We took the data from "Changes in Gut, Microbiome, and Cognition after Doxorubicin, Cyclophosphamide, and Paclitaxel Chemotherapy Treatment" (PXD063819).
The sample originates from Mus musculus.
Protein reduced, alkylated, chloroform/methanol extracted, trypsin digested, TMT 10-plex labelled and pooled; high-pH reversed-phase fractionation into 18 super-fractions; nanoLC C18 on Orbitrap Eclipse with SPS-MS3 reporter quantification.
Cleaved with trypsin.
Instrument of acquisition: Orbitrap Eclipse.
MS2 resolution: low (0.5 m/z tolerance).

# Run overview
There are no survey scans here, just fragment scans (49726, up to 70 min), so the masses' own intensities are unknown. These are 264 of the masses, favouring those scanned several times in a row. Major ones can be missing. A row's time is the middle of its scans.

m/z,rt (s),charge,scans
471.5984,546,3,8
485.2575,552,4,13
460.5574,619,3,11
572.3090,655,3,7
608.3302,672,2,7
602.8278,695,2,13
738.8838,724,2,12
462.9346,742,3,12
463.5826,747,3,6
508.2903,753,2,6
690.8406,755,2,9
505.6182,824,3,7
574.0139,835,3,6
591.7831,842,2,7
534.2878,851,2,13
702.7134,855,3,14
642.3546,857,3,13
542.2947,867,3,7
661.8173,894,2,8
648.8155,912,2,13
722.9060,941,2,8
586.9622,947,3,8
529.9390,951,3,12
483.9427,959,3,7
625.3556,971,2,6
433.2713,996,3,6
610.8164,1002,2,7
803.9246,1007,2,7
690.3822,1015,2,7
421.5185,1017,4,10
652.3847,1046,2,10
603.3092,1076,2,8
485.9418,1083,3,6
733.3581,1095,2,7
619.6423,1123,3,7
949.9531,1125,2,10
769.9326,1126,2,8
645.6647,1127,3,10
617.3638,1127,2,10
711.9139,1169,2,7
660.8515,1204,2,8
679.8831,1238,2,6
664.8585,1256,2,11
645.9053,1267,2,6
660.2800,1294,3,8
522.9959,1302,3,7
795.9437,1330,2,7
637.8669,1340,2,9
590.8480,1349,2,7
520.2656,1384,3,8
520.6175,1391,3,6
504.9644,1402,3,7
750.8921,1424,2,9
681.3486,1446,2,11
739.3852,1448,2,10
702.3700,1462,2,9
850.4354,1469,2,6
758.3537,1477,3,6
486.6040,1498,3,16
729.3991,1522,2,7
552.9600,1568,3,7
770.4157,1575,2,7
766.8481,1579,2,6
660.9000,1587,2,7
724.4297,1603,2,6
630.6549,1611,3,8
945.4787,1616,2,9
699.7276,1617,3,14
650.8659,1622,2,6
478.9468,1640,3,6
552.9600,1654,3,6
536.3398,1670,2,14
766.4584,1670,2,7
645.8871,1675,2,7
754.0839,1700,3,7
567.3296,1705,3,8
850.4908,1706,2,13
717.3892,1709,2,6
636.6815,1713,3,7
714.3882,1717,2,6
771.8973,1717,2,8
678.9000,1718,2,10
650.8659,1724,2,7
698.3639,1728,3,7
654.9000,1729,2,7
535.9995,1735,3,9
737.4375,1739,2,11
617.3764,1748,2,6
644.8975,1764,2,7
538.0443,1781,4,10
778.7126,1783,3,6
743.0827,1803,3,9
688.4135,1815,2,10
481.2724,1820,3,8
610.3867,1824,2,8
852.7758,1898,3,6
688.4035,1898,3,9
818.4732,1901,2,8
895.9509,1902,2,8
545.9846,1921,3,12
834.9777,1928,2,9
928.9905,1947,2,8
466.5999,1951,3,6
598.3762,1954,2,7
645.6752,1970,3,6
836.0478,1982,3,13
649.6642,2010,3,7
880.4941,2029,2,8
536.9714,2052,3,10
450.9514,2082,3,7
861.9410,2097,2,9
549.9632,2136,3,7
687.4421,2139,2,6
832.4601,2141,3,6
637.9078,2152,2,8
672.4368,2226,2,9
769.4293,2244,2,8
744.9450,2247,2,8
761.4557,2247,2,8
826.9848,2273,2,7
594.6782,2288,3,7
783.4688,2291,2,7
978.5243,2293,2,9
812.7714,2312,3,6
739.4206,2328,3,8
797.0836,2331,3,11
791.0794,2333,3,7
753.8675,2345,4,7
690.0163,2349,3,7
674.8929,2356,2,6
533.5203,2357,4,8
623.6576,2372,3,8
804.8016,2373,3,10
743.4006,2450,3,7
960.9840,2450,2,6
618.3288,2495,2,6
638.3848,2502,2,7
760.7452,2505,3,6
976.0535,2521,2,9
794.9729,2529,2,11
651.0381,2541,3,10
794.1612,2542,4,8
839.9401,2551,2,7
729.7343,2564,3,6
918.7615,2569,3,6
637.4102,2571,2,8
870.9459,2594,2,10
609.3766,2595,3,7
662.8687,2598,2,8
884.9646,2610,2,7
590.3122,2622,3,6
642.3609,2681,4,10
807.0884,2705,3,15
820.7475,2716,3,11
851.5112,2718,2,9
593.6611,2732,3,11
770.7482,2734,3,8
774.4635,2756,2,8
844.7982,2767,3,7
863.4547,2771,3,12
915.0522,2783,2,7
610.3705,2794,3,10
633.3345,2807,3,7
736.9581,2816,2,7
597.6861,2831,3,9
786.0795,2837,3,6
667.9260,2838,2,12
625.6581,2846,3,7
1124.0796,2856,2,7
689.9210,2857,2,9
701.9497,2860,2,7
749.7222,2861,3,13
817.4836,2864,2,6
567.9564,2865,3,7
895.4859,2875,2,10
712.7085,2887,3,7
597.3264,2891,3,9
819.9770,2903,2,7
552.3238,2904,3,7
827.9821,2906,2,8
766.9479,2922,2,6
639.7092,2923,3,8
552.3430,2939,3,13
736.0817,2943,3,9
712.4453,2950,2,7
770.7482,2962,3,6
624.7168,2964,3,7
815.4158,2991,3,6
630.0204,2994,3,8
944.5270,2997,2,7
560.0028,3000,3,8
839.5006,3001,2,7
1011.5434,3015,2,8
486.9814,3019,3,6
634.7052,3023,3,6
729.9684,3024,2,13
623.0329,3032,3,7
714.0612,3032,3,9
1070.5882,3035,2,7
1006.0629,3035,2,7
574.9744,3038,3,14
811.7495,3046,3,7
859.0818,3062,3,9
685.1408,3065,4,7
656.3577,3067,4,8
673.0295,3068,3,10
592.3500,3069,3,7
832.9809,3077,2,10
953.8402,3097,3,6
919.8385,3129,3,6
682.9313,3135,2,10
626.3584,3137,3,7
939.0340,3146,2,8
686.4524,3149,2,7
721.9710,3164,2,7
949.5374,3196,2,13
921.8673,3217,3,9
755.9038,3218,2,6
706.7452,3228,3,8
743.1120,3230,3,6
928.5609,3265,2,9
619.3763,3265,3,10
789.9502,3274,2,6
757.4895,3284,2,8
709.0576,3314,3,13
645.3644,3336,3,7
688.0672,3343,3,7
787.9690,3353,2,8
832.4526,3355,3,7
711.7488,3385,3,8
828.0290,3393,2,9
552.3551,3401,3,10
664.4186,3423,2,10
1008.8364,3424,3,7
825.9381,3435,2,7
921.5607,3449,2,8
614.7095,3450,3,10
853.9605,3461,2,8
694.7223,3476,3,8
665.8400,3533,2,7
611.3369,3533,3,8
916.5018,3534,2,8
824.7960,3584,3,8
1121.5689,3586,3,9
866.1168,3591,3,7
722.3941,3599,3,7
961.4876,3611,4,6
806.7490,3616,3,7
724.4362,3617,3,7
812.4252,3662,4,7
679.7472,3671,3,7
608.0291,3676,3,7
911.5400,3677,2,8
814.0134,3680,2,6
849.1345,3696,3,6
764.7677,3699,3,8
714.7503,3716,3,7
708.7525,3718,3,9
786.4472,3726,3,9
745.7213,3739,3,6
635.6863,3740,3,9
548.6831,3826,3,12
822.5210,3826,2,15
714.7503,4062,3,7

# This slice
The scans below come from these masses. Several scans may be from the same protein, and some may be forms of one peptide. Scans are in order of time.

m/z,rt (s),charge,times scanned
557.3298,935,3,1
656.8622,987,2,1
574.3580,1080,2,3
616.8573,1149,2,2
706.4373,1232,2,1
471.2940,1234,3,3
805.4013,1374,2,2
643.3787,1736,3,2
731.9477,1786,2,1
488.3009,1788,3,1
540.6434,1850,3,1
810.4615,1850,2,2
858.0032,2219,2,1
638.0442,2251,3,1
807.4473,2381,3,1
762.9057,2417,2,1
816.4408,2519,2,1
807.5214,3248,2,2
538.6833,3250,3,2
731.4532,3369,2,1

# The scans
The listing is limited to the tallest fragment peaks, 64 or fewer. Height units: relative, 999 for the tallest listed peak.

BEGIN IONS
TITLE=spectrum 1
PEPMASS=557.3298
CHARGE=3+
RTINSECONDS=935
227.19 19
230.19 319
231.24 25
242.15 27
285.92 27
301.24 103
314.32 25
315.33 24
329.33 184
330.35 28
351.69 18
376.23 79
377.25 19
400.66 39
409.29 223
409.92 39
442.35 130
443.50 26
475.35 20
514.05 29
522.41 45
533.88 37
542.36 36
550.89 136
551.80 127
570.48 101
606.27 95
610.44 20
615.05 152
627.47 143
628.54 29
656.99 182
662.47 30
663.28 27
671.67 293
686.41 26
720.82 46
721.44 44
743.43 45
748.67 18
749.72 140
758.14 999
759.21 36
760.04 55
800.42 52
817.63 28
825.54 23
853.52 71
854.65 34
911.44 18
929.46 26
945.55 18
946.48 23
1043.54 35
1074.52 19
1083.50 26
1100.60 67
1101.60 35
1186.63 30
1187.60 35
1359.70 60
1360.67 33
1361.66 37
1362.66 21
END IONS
Interpretation: (tmt)-VIQGPEGGGNRK(tmt), very high
Source protein: Unconventional myosin-Ia (Myo1a, O88329)
Interpreted peaks:
671.67 → y11(2+)
409.29 → y6(2+)
329.33 → b1
615.05 → y10(2+)
627.47 → b4
550.89 → y9(2+)
442.35 → b2
301.24 → a1
570.48 → b3
606.27 → y10-18(2+) or y10-17(2+)
376.23 → y1
853.52 → b6
1100.60 → y9
522.41 → y8(2+)
743.43 → y5-17
1043.54 → y8
1101.60 → y9 iso1
854.65 → b6 iso1
628.54 → b4 iso1
817.63 → y6
443.50 → b2 iso1
686.41 → y4-17
946.48 → y7
377.25 → y1 iso1

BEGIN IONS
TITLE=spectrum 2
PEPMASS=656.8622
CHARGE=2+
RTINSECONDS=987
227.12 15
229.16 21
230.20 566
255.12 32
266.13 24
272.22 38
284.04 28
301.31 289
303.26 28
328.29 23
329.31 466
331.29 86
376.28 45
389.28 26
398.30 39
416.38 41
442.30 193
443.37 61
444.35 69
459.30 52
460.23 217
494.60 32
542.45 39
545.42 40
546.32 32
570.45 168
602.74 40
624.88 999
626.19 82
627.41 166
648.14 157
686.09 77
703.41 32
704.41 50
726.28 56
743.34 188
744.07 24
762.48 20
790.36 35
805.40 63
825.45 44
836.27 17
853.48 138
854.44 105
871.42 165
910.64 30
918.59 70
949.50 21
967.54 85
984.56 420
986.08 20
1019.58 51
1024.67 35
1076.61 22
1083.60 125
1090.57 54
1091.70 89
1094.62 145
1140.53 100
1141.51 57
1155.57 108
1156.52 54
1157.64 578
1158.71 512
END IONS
Relative to scan 1, this peptide measures about 357.26 Da lighter. Recurring here: that scan's b1, b2, b3, b4 and b6. Moved by the same mass: scan 1's y6 to 460.23 (y5 here), y9 to 743.34 (y8 here).
Interpretation: (tmt)-VIQGPEGGGNR, very high
Source protein: Unconventional myosin-Ia (Myo1a, O88329)
Interpreted peaks:
329.31 → b1
984.56 → y10
301.31 → a1
460.23 → y5
442.30 → b2
743.34 → y8
570.45 → b3
627.41 → b4
871.42 → y9
648.14 → p-18(2+)
853.48 → b6
967.54 → b8
443.37 → b2 iso1
726.28 → y8-17
542.45 → a3
272.22 → y2-17
1024.67 → b9
910.64 → b7
949.50 → b8-18

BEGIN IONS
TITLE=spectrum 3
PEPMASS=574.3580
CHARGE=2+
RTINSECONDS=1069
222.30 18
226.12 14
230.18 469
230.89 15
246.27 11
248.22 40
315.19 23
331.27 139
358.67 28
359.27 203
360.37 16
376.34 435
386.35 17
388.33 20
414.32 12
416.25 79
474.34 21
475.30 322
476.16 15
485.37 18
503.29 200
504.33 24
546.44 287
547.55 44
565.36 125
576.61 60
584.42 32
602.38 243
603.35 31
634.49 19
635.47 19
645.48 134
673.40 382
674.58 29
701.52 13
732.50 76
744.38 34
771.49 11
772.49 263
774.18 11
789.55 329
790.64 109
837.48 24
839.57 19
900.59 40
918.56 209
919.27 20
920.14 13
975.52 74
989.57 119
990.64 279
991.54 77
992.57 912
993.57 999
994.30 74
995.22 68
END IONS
Interpretation: (tmt)-EGSVAVK(tmt), very high
Source protein: Unconventional myosin-Ia (Myo1a, O88329)
Interpreted peaks:
376.34 → y1
673.40 → b5
789.55 → y6
475.30 → a3 or y2
546.44 → y3
772.49 → b6
602.38 → b4
359.27 → b1
503.29 → b3
331.27 → a1
645.48 → y4
565.36 → p-18(2+)
790.64 → y6 iso1
416.25 → b2
732.50 → y5
547.55 → y3 iso1
744.38 → a6
584.42 → b4-18
603.35 → b4 iso1
674.58 → b5 iso1
504.33 → b3 iso1
360.37 → b1 iso1

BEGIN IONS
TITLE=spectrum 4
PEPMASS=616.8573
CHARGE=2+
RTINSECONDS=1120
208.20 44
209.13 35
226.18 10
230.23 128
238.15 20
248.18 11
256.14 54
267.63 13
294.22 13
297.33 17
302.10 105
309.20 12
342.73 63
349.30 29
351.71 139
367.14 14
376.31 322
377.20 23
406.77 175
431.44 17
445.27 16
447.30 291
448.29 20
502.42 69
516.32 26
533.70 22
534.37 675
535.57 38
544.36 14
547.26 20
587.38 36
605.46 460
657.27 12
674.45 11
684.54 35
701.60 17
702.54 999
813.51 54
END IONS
Interpretation: (ac)-M(ox)GRLRNAK(tmt), low
Source protein: Tubulin monoglycylase TTLL3 (Ttll3, A4Q9E5), if the peptide is right
Interpreted peaks:
376.31 → y1
447.30 → y2
813.51 → y5-17
516.32 → b4
377.20 → y1 iso1
448.29 → y2 iso1

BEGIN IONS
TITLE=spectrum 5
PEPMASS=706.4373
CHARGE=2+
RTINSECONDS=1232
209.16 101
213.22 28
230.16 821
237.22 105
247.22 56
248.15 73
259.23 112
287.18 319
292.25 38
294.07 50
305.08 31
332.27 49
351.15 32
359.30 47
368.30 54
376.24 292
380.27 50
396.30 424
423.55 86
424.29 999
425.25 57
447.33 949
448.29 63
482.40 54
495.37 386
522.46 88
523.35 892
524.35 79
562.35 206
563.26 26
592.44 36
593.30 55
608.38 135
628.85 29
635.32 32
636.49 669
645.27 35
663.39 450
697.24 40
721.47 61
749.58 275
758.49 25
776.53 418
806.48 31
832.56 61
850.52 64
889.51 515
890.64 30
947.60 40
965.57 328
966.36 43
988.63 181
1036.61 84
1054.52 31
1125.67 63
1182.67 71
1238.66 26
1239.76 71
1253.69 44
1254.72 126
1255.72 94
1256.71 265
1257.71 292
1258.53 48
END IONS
Interpretation: (tmt)-GHVILTDAK(tmt), very high
Source protein: Unconventional myosin-Ia (Myo1a, O88329)
Interpreted peaks:
424.29 → b2
447.33 → y2
523.35 → b3
636.49 → b4
889.51 → y6
663.39 → y4
396.30 → a2
776.53 → y5
495.37 → a3
965.57 → b7
287.18 → b1
376.24 → y1
749.58 → b5
562.35 → y3
988.63 → y7
608.38 → a4
259.23 → a1
1036.61 → b8
524.35 → b3 iso1
850.52 → b6
1125.67 → y8
448.29 → y2 iso1
721.47 → a5
832.56 → b6-18
425.25 → b2 iso1
332.27 → y4(2+)
359.30 → y1-17
947.60 → b7-18
890.64 → y6 iso1
563.26 → y3 iso1
758.49 → y5-18

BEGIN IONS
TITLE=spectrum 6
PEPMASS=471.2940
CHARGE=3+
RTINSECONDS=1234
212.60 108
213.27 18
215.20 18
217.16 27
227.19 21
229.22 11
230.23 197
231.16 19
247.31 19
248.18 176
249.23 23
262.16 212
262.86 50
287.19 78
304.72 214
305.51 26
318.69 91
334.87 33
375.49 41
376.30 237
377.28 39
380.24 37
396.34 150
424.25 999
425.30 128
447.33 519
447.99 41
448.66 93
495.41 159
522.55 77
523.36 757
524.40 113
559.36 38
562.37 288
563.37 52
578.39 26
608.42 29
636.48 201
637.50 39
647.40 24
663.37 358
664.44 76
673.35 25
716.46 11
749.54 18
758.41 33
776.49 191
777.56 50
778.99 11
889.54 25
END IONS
The same neutral mass as scan 5, at another charge and at about the same time. The peaks in common include scan 5's b4, b5, y1, y2, y3, y4, y5 and y6.
Interpretation: (tmt)-GHVILTDAK(tmt), very high
Source protein: Unconventional myosin-Ia (Myo1a, O88329)
Interpreted peaks:
424.25 → b2
523.36 → b3
447.33 → y2
663.37 → y4
562.37 → y3
376.30 → y1
262.16 → b3(2+)
636.48 → b4
776.49 → y5
396.34 → a2
425.30 → b2 iso1
524.40 → b3 iso1
212.60 → b2(2+)
318.69 → b4(2+)
287.19 → b1
664.44 → y4 iso1
777.56 → y5 iso1
375.49 → b5(2+)
377.28 → y1 iso1
637.50 → b4 iso1
889.54 → y6
749.54 → b5

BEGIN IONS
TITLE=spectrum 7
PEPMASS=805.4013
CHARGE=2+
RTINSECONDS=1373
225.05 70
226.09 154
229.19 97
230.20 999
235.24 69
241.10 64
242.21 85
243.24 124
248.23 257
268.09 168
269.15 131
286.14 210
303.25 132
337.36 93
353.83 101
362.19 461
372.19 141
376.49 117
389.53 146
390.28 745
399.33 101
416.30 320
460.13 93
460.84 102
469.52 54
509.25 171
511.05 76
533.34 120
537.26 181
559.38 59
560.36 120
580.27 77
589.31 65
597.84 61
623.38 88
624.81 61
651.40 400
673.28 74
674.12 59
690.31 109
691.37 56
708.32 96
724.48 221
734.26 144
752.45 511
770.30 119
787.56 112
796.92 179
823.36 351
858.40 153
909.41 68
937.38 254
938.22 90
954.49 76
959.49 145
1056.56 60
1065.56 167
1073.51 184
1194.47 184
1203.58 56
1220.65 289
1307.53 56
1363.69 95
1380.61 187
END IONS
Interpretation: (tmt)-C(cam)FNTANQELQR, very high
Source protein: Unconventional myosin-Ia (Myo1a, O88329)
Interpreted peaks:
390.28 → b1
752.45 → b4
362.19 → a1
651.40 → b3
823.36 → b5
416.30 → y3
1220.65 → y10
937.38 → b6
286.14 → y2-17
1073.51 → y9
1194.47 → b8
537.26 → b2
509.25 → a2
1065.56 → b7
858.40 → y7
959.49 → y8
734.26 → b4-18
303.25 → y2
399.33 → y3-17
337.36 → y5(2+)
938.22 → b6 iso1
623.38 → a3
673.28 → y5
909.41 → a6
1056.56 → y9-17
1307.53 → b9
1203.58 → y10-17

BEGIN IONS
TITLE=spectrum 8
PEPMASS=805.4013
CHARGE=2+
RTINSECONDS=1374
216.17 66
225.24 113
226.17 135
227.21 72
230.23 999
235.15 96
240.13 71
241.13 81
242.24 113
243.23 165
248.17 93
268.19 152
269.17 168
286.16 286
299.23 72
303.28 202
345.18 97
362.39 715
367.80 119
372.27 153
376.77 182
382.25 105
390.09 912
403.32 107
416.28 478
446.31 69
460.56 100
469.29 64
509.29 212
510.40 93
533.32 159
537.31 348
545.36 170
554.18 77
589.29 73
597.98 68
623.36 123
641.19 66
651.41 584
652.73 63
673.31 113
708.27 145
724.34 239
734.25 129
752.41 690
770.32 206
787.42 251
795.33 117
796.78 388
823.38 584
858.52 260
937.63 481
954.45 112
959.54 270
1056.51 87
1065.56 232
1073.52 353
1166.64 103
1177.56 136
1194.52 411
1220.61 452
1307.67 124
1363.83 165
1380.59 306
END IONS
Same precursor as scan 7 and at about the same time. Shared peaks include scan 7's b9, y2, y3, y5, y7, y8, y9 and y10.
Interpretation: (tmt)-C(cam)FNTANQELQR, very high
Source protein: Unconventional myosin-Ia (Myo1a, O88329)
Interpreted peaks:
390.09 → b1
362.39 → a1
752.41 → b4
823.38 → b5
651.41 → b3
937.63 → b6
416.28 → y3
1220.61 → y10
1194.52 → b8
796.78 → p-18(2+)
1073.52 → y9
537.31 → b2
286.16 → y2-17
959.54 → y8
858.52 → y7
787.42 → y6
724.34 → a4
1065.56 → b7
509.29 → a2
303.28 → y2
545.36 → y4
1177.56 → b8-17
1307.67 → b9
623.36 → a3
673.31 → y5
1056.51 → y9-17

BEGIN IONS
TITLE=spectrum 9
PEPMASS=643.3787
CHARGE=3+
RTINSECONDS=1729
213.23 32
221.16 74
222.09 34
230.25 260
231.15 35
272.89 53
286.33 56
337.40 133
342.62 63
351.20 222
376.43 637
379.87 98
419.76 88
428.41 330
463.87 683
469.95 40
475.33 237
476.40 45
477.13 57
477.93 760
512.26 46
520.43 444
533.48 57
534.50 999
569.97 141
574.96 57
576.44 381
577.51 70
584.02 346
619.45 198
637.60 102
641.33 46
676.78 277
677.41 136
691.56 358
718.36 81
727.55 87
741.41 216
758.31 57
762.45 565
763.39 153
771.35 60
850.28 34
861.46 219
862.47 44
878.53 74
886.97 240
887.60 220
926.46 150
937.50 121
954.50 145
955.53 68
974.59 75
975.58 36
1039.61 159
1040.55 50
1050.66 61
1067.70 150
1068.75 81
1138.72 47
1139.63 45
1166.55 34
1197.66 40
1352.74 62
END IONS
Interpretation: (tmt)-GREEGPVLVADTVK(tmt), very high
Source protein: Unconventional myosin-Ia (Myo1a, O88329)
Interpreted peaks:
534.50 → b8(2+)
477.93 → b7(2+)
376.43 → y1
762.45 → y5
576.44 → y3
691.56 → y4
584.02 → b9(2+)
428.41 → b6(2+)
676.78 → b11(2+)
475.33 → y2
351.20 → b4(2+)
861.46 → y6
741.41 → b5-17
619.45 → b10(2+)
763.39 → y5 iso1
1067.70 → b8
954.50 → b7
937.50 → b7-17
637.60 → p-18(3+)
379.87 → b5(2+)
727.55 → b12(2+)
718.36 → b12-18(2+)
1068.75 → b8 iso1
974.59 → y7
577.51 → y3 iso1
955.53 → b7 iso1
1352.74 → b11
1050.66 → b8-17
574.96 → b9-18(2+)
758.31 → b5
476.40 → y2 iso1
862.47 → y6 iso1
975.58 → y7 iso1
1166.55 → b9

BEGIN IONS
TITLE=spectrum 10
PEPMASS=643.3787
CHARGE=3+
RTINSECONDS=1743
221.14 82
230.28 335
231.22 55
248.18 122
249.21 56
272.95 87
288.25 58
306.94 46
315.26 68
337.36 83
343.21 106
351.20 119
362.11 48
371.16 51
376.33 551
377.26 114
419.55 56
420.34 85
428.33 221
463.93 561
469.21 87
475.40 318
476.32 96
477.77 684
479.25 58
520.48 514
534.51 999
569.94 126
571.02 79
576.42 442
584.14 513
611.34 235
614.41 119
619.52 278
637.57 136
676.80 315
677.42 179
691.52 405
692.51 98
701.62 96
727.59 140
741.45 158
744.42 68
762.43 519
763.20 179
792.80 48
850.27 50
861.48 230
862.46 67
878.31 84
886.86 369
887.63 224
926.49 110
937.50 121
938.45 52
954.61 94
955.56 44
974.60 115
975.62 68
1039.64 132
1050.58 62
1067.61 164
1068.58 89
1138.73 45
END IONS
Same precursor as scan 9 and at about the same time. The peaks in common include scan 9's b12(2+), y1, y2, y3, y4, y5, y6 and y7.
Interpretation: (tmt)-GREEGPVLVADTVK(tmt), very high
Source protein: Unconventional myosin-Ia (Myo1a, O88329)
Interpreted peaks:
534.51 → b8(2+)
477.77 → b7(2+)
376.33 → y1
762.43 → y5
584.14 → b9(2+)
576.42 → y3
691.52 → y4
475.40 → y2
676.80 → b11(2+)
619.52 → b10(2+)
861.48 → y6
428.33 → b6(2+)
1067.61 → b8
741.45 → b5-17
727.59 → b12(2+)
637.57 → p-18(3+)
937.50 → b7-17
351.20 → b4(2+)
614.41 → y10(2+)
974.60 → y7
377.26 → y1 iso1
692.51 → y4 iso1
476.32 → y2 iso1
954.61 → b7
1068.58 → b8 iso1
975.62 → y7 iso1
744.42 → y5-18
862.46 → y6 iso1
1050.58 → b8-17
938.45 → b7-17 iso1
955.56 → b7 iso1

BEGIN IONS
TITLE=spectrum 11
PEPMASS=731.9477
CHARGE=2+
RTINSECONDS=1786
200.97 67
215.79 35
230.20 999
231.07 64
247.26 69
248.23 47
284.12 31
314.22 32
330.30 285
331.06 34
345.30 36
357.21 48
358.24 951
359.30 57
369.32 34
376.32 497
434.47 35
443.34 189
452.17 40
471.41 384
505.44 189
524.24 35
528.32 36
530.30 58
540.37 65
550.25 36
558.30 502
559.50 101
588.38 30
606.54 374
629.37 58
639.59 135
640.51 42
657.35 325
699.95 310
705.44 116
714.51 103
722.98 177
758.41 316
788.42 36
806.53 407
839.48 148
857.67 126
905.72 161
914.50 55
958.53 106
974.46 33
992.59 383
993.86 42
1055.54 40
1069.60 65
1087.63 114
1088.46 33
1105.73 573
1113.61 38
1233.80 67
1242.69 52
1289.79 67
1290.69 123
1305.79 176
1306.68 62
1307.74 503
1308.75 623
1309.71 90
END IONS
Interpretation: (tmt)-QLSVTVTEK(tmt), very high
Source protein: Unconventional myosin-Ia (Myo1a, O88329)
Interpreted peaks:
358.24 → b1
1105.73 → y8
558.30 → b3
376.32 → y1
806.53 → y5
471.41 → b2
992.59 → y7
606.54 → y3
657.35 → b4
758.41 → b5
330.30 → a1
443.34 → a2
505.44 → y2
722.98 → p-18(2+)
905.72 → y6
839.48 → b6-18
639.59 → b4-18
857.67 → b6
705.44 → y4
1087.63 → b8
958.53 → b7
559.50 → b3 iso1
1069.60 → b8-18
540.37 → b3-18
629.37 → a4
530.30 → a3
788.42 → y5-18
1088.46 → b8 iso1
588.38 → y3-18

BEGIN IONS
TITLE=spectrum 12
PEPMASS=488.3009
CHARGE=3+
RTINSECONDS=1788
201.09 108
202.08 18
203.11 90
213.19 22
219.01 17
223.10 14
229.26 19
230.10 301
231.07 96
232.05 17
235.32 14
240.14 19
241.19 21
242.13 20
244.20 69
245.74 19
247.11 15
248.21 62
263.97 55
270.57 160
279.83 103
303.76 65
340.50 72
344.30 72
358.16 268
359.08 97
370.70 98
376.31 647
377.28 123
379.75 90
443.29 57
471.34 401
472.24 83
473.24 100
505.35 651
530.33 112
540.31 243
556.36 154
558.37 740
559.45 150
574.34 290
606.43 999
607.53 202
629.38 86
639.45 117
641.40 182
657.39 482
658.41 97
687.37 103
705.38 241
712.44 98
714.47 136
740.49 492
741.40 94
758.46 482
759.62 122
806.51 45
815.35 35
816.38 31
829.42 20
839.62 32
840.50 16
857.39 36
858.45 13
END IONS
The same neutral mass as scan 11, at another charge and at about the same time. The peaks in common include that scan's b3, b4, b5, y1, y2, y3, y4 and y5.
Interpretation: (tmt)-QLSVTVTEK(tmt), very high
Source protein: Unconventional myosin-Ia (Myo1a, O88329)
Interpreted peaks:
606.43 → y3
558.37 → b3
505.35 → y2
376.31 → y1
740.49 → b5-18
657.39 → b4
758.46 → b5
471.34 → b2
358.16 → b1
540.31 → b3-18
705.38 → y4
607.53 → y3 iso1
559.45 → b3 iso1
377.28 → y1 iso1
759.62 → b5 iso1
639.45 → b4-18
530.33 → a3
658.41 → b4 iso1
741.40 → b5-18 iso1
379.75 → b5(2+)
472.24 → b2 iso1
344.30 → y4-18(2+)
303.76 → y3(2+)
443.29 → a2
806.51 → y5
839.62 → b6-18

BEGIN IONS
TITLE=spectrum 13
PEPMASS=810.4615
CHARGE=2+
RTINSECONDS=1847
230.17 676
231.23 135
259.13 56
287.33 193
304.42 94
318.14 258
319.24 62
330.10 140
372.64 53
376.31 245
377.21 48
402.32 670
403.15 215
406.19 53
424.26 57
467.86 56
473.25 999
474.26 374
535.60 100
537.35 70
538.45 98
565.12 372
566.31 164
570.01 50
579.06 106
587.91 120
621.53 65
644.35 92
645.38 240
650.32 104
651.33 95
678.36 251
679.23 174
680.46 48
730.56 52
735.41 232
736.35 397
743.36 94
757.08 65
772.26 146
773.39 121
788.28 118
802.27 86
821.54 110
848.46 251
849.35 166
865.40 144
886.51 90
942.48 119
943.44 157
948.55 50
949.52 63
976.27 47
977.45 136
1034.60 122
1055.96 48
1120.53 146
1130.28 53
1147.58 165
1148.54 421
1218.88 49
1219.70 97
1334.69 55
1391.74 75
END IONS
Interpretation: (tmt)-GDYIGLQGNPK(tmt), very high
Source protein: Unconventional myosin-Ia (Myo1a, O88329)
Interpreted peaks:
473.25 → y2
402.32 → b2
474.26 → y2 iso1
565.12 → b3
678.36 → b4
848.46 → b6
376.31 → y1
735.41 → b5
403.15 → b2 iso1
287.33 → b1
849.35 → b6 iso1
1147.58 → b9
566.31 → b3 iso1
772.26 → y5
942.48 → y7
650.32 → a4
644.35 → y4
802.27 → p-17(2+)
537.35 → a3
259.13 → a1
948.55 → a7
1218.88 → y9
377.21 → y1 iso1

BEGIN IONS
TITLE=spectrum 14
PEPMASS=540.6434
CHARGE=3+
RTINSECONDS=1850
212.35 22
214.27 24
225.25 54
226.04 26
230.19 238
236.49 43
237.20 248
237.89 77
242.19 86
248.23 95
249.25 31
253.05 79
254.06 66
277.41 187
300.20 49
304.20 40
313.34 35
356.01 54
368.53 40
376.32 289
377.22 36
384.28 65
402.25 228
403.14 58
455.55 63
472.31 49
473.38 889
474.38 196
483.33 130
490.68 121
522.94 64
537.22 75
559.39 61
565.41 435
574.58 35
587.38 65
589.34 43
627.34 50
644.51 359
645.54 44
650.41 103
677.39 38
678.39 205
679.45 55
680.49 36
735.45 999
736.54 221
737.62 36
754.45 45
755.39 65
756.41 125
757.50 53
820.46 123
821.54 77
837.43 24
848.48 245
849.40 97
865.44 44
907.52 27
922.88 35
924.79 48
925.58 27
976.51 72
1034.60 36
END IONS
Same neutral mass as scan 13, in a different charge state and at about the same time. Shared peaks include scan 13's b2, b4, b5, b6, y1, y2 and y4.
Interpretation: (tmt)-GDYIGLQGNPK(tmt), very high
Source protein: Unconventional myosin-Ia (Myo1a, O88329)
Interpreted peaks:
735.45 → b5
473.38 → y2
565.41 → b3 or b9-18(2+)
644.51 → y4
376.32 → y1
237.20 → y2(2+)
848.48 → b6
402.25 → b2
736.54 → b5 iso1
678.39 → b4
474.38 → y2 iso1
650.41 → a4
849.40 → b6 iso1
976.51 → b7
384.28 → b2-18
587.38 → y3
403.14 → b2 iso1
679.45 → b4 iso1
645.54 → y4 iso1
377.22 → y1 iso1

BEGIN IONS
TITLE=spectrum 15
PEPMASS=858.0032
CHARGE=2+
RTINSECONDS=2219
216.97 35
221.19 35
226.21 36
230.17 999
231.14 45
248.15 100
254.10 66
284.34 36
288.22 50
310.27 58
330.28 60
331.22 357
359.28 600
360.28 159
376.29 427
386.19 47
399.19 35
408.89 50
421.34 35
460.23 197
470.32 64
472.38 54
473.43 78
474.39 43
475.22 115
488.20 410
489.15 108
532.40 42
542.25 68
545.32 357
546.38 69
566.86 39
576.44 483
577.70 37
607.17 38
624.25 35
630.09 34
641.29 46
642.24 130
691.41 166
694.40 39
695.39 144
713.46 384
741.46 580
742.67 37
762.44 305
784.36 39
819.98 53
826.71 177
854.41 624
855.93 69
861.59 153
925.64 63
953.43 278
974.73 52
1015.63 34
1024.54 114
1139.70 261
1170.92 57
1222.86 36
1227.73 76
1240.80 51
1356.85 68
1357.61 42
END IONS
Relative to scan 9, this peptide measures about 213.12 Da lighter. The peaks in common include that scan's y1, y2, y3, y4, y5, y6 and y7. Moved by the same mass: scan 9's b5 to 545.32 (b3 here), b7 to 741.46 (b5 here), b8 to 854.41 (b6 here), b9 to 953.43 (b7 here), b11 to 1139.70 (b9 here).
Interpretation: (tmt)-EEGPVLVADTVK(tmt), very high
Source protein: Unconventional myosin-Ia (Myo1a, O88329)
Interpreted peaks:
854.41 → b6
359.28 → b1
741.46 → b5
576.44 → y3
376.29 → y1
488.20 → b2
713.46 → a5
331.22 → a1
545.32 → b3
762.44 → y5
953.43 → b7
1139.70 → b9
460.23 → a2
691.41 → y4
360.28 → b1 iso1
861.59 → y6
642.24 → b4
475.22 → y2
1024.54 → b8
489.15 → b2 iso1
1227.73 → y10
546.38 → b3 iso1
1356.85 → y11
470.32 → b2-18
925.64 → a7
1170.92 → y9
974.73 → y7
1240.80 → b10
624.25 → b4-18

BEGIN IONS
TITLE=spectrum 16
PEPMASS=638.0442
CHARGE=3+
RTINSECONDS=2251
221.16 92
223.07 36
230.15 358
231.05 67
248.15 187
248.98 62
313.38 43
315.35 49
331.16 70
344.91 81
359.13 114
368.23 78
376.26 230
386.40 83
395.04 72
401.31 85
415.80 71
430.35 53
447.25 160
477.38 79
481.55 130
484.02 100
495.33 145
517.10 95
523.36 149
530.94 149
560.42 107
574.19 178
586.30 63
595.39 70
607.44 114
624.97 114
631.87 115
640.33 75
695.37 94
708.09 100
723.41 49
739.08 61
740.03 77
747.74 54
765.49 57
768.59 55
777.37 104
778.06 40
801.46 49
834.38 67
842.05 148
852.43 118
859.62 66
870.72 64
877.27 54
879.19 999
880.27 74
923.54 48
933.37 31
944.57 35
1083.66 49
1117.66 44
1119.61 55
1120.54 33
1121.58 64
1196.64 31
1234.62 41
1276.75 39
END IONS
Interpretation: (tmt)-EK(tmt)LC(cam)ASELFK(tmt), very high
Source protein: Unconventional myosin-Ia (Myo1a, O88329)
Interpreted peaks:
376.26 → y1
574.19 → b6(2+)
530.94 → b5(2+)
523.36 → y2
495.33 → b4(2+)
852.43 → y5
777.37 → y9(2+)
695.37 → b8(2+)
331.16 → a1
765.49 → y4
1083.66 → y7
801.46 → a3
923.54 → y6
1276.75 → b7
1196.64 → y8

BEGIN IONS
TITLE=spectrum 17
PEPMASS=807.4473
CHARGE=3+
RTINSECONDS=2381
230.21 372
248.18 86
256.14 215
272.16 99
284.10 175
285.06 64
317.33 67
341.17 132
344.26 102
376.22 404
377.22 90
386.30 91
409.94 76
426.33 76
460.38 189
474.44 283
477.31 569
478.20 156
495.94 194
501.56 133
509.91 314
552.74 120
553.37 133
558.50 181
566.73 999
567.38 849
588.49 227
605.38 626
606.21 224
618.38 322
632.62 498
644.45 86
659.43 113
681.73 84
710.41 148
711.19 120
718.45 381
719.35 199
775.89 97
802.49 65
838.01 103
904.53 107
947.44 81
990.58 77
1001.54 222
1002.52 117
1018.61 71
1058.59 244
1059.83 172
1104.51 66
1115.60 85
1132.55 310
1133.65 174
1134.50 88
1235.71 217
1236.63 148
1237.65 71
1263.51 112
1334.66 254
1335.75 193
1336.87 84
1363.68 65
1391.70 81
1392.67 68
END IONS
Interpretation: (tmt)-RQFASQANMVGPWIQTK(tmt), very high
Source protein: Alpha-actinin-4 (Actn4, P57780)
Interpreted peaks:
566.73 → b8(2+)
605.38 → y3
477.31 → y2
632.62 → b9(2+)
376.22 → y1
718.45 → y4
509.91 → b7(2+)
1132.55 → b8
474.44 → b6(2+)
1058.59 → y7
606.21 → y3 iso1
1001.54 → y6
719.35 → y4 iso1
1133.65 → b8 iso1
478.20 → y2 iso1
710.41 → b11(2+)
501.56 → y6(2+)
1002.52 → y6 iso1
1263.51 → b9
904.53 → y5
386.30 → b1
377.22 → y1 iso1
1115.60 → b8-17
681.73 → b10(2+)
947.44 → b6
990.58 → a7
1018.61 → b7
802.49 → b5-17

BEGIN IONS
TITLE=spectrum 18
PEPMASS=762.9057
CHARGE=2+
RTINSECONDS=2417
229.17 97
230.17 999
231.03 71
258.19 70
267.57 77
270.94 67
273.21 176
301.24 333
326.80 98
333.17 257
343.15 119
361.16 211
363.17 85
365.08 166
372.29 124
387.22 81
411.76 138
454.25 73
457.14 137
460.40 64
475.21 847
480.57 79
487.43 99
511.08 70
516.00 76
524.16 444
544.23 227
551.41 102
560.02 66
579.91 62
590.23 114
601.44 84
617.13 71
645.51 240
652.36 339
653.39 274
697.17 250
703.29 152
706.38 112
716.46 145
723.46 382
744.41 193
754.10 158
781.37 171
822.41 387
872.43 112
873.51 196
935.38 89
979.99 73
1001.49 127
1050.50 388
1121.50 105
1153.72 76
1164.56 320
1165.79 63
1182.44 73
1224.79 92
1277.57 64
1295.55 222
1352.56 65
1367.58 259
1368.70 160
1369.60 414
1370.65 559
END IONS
Interpretation: (tmt)-MYQAVLDATQR, very high
Source protein: Unconventional myosin-Ia (Myo1a, O88329)
Interpreted peaks:
475.21 → y4
524.16 → b2
1050.50 → b7
822.41 → b5
723.46 → b4
652.36 → b3
1164.56 → y10
333.17 → a1
361.16 → b1
873.51 → y8
754.10 → p-18(2+)
703.29 → y6
457.14 → y4-18
1001.49 → y9
343.15 → y6-18(2+)
590.23 → y5
706.38 → b4-17
1121.50 → b8
935.38 → b6
387.22 → y3-17

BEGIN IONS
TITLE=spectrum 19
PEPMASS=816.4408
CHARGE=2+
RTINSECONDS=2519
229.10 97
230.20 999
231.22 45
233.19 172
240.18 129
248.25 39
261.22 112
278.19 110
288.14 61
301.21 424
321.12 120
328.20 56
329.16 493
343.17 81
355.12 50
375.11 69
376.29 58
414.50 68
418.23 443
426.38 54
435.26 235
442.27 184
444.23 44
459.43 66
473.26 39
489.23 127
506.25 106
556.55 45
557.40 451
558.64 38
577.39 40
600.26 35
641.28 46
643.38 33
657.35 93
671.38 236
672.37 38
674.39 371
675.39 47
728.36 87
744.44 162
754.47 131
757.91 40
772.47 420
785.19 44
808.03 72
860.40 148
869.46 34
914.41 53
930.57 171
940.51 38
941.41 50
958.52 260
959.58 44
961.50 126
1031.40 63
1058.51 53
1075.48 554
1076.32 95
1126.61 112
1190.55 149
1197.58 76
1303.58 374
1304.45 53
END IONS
Interpretation: (tmt)-VLDNTWPAAPYR, very high
Source protein: Unconventional myosin-Ia (Myo1a, O88329)
Interpreted peaks:
1075.48 → y9
329.16 → b1
557.40 → b3
418.23 → y3-17
301.21 → a1
772.47 → b5
1303.58 → y11
674.39 → y6
958.52 → b6
671.38 → b4
435.26 → y3
442.27 → b2
930.57 → a6
744.44 → a5
1190.55 → y10
860.40 → y7
754.47 → b5-18
489.23 → y4-17
961.50 → y8
321.12 → y2-17
1126.61 → b8
506.25 → y4
1076.32 → y9 iso1
657.35 → y6-17
1197.58 → b9
1304.45 → y11 iso1
1058.51 → y9-17
941.41 → b6-17
675.39 → y6 iso1
959.58 → b6 iso1
577.39 → y5
672.37 → b4 iso1
940.51 → b6-18
643.38 → a4

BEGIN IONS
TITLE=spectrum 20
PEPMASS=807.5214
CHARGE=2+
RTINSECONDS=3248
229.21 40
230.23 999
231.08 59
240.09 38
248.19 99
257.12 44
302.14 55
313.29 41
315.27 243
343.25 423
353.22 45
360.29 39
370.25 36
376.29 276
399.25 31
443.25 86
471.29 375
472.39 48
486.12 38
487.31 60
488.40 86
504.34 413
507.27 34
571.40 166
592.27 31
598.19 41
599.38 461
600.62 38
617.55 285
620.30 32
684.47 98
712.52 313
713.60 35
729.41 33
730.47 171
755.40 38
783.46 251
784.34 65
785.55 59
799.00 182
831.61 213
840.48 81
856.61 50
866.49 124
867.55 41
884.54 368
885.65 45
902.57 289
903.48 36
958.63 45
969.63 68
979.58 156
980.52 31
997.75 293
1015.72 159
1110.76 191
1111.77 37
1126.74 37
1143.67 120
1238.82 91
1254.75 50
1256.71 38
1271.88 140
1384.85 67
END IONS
Interpretation: (tmt)-LQQLATLIQK(tmt), very high
Source protein: Unconventional myosin-Ia (Myo1a, O88329)
Interpreted peaks:
599.38 → b3
343.25 → b1
504.34 → y2
471.29 → b2
884.54 → b6
712.52 → b4 or y4-18
997.75 → b7 or y7-18
902.57 → y6
617.55 → y3
376.29 → y1
783.46 → b5
315.27 → a1
831.61 → y5
1110.76 → b8
730.47 → y4
571.40 → a3
1015.72 → y7
979.58 → b7-18
1271.88 → y9
866.49 → b6-18
1143.67 → y8
684.47 → a4
1238.82 → b9
443.25 → a2
969.63 → a7
784.34 → b5 iso1
487.31 → y2-17
1254.75 → y9-17
856.61 → a6
472.39 → b2 iso1
1111.77 → b8 iso1
1126.74 → y8-17
903.48 → y6 iso1

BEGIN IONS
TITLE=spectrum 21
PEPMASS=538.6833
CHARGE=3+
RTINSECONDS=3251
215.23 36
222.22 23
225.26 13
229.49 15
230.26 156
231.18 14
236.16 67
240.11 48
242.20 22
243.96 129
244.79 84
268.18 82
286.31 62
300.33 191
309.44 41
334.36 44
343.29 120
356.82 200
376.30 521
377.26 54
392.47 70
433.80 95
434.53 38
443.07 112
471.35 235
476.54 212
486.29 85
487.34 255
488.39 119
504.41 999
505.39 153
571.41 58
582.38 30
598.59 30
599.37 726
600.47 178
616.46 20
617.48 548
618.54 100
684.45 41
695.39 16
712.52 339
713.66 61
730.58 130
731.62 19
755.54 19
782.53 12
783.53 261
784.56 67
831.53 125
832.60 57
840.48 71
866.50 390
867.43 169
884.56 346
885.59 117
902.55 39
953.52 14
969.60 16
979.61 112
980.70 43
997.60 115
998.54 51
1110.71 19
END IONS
Same neutral mass as scan 20, at another charge and at about the same time. The peaks in common include that scan's b6, b8, y1, y2, y3, y4, y5 and y6.
Interpretation: (tmt)-LQQLATLIQK(tmt), very high
Source protein: Unconventional myosin-Ia (Myo1a, O88329)
Interpreted peaks:
504.41 → y2
599.37 → b3
617.48 → y3
376.30 → y1
884.56 → b6
712.52 → b4
783.53 → b5
487.34 → y2-17
471.35 → b2
356.82 → b4(2+) or y4-18(2+)
300.33 → b3(2+) or y3-18(2+)
505.39 → y2 iso1
730.58 → y4
831.53 → y5
343.29 → b1
885.59 → b6 iso1
997.60 → b7
979.61 → b7-18
443.07 → b6(2+) or y6-18(2+)
618.54 → y3 iso1
433.80 → b6-18(2+)
486.29 → y2-18
392.47 → b5(2+)
784.56 → b5 iso1
713.66 → b4 iso1
571.41 → a3
832.60 → y5 iso1
377.26 → y1 iso1
998.54 → b7 iso1
980.70 → b7-18 iso1
684.45 → a4
309.44 → y3(2+)
902.55 → y6
582.38 → b3-17
1110.71 → b8
731.62 → y4 iso1

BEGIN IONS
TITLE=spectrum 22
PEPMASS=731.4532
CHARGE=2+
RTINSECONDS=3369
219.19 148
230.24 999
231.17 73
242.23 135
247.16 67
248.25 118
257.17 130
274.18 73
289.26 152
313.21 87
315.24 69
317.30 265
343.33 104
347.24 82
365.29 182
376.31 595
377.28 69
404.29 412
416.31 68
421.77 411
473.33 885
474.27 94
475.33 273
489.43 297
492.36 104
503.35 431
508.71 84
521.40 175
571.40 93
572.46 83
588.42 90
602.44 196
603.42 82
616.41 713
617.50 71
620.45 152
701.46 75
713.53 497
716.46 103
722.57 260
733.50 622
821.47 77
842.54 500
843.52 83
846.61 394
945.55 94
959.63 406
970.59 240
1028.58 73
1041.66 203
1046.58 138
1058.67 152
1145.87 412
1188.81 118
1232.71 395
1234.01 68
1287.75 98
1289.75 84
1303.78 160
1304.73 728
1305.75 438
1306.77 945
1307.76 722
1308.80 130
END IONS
Interpretation: (tmt)-SSVLLIQAFVR, very high
Source protein: Unconventional myosin-Ia (Myo1a, O88329)
Interpreted peaks:
616.41 → b4
733.50 → y6
376.31 → a2
842.54 → b6
503.35 → b3
1145.87 → y10
404.29 → b2
959.63 → y8
846.61 → y7
475.33 → a3 or y4-17
317.30 → b1
722.57 → p-18(2+)
970.59 → b7
1041.66 → b8
289.26 → a1
1058.67 → y9
620.45 → y5
257.17 → y2-17
1188.81 → b9
492.36 → y4
716.46 → y6-17
1287.75 → b10
588.42 → a4
843.52 → b6 iso1
701.46 → a5
274.18 → y2
617.50 → b4 iso1

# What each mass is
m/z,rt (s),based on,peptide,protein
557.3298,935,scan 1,(tmt)-VIQGPEGGGNRK(tmt),Myo1a
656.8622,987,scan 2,(tmt)-VIQGPEGGGNR,Myo1a
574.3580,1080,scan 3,(tmt)-EGSVAVK(tmt),Myo1a
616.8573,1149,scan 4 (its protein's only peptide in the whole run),(ac)-M(ox)GRLRNAK(tmt) (only a guess),"Ttll3, if the peptide is right (rests on one peptide)"
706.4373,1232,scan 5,(tmt)-GHVILTDAK(tmt),Myo1a
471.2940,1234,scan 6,(tmt)-GHVILTDAK(tmt),Myo1a
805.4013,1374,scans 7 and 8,(tmt)-C(cam)FNTANQELQR,Myo1a
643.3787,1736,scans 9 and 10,(tmt)-GREEGPVLVADTVK(tmt),Myo1a
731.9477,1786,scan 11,(tmt)-QLSVTVTEK(tmt),Myo1a
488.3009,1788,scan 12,(tmt)-QLSVTVTEK(tmt),Myo1a
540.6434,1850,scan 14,(tmt)-GDYIGLQGNPK(tmt),Myo1a
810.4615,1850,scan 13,(tmt)-GDYIGLQGNPK(tmt),Myo1a
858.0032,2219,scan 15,(tmt)-EEGPVLVADTVK(tmt),Myo1a
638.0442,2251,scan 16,(tmt)-EK(tmt)LC(cam)ASELFK(tmt),Myo1a
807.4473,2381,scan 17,(tmt)-RQFASQANMVGPWIQTK(tmt),Actn4
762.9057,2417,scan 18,(tmt)-MYQAVLDATQR,Myo1a
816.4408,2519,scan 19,(tmt)-VLDNTWPAAPYR,Myo1a
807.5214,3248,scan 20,(tmt)-LQQLATLIQK(tmt),Myo1a
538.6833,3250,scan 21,(tmt)-LQQLATLIQK(tmt),Myo1a
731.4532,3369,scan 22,(tmt)-SSVLLIQAFVR,Myo1a

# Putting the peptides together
- Scans 1, 2, 3, 5, 6, 7, 8, 9, 10, 11, 12, 13, 14, 15, 16, 18, 19, 20, 21 and 22: 14 peptides of Unconventional myosin-Ia (Myo1a, O88329). These scans cover residues 697-706, 745-755, 800-822, 846-855, 871-881, 887-900, 919-927, 983-1002 and 1009-1027 of its 1043 residues.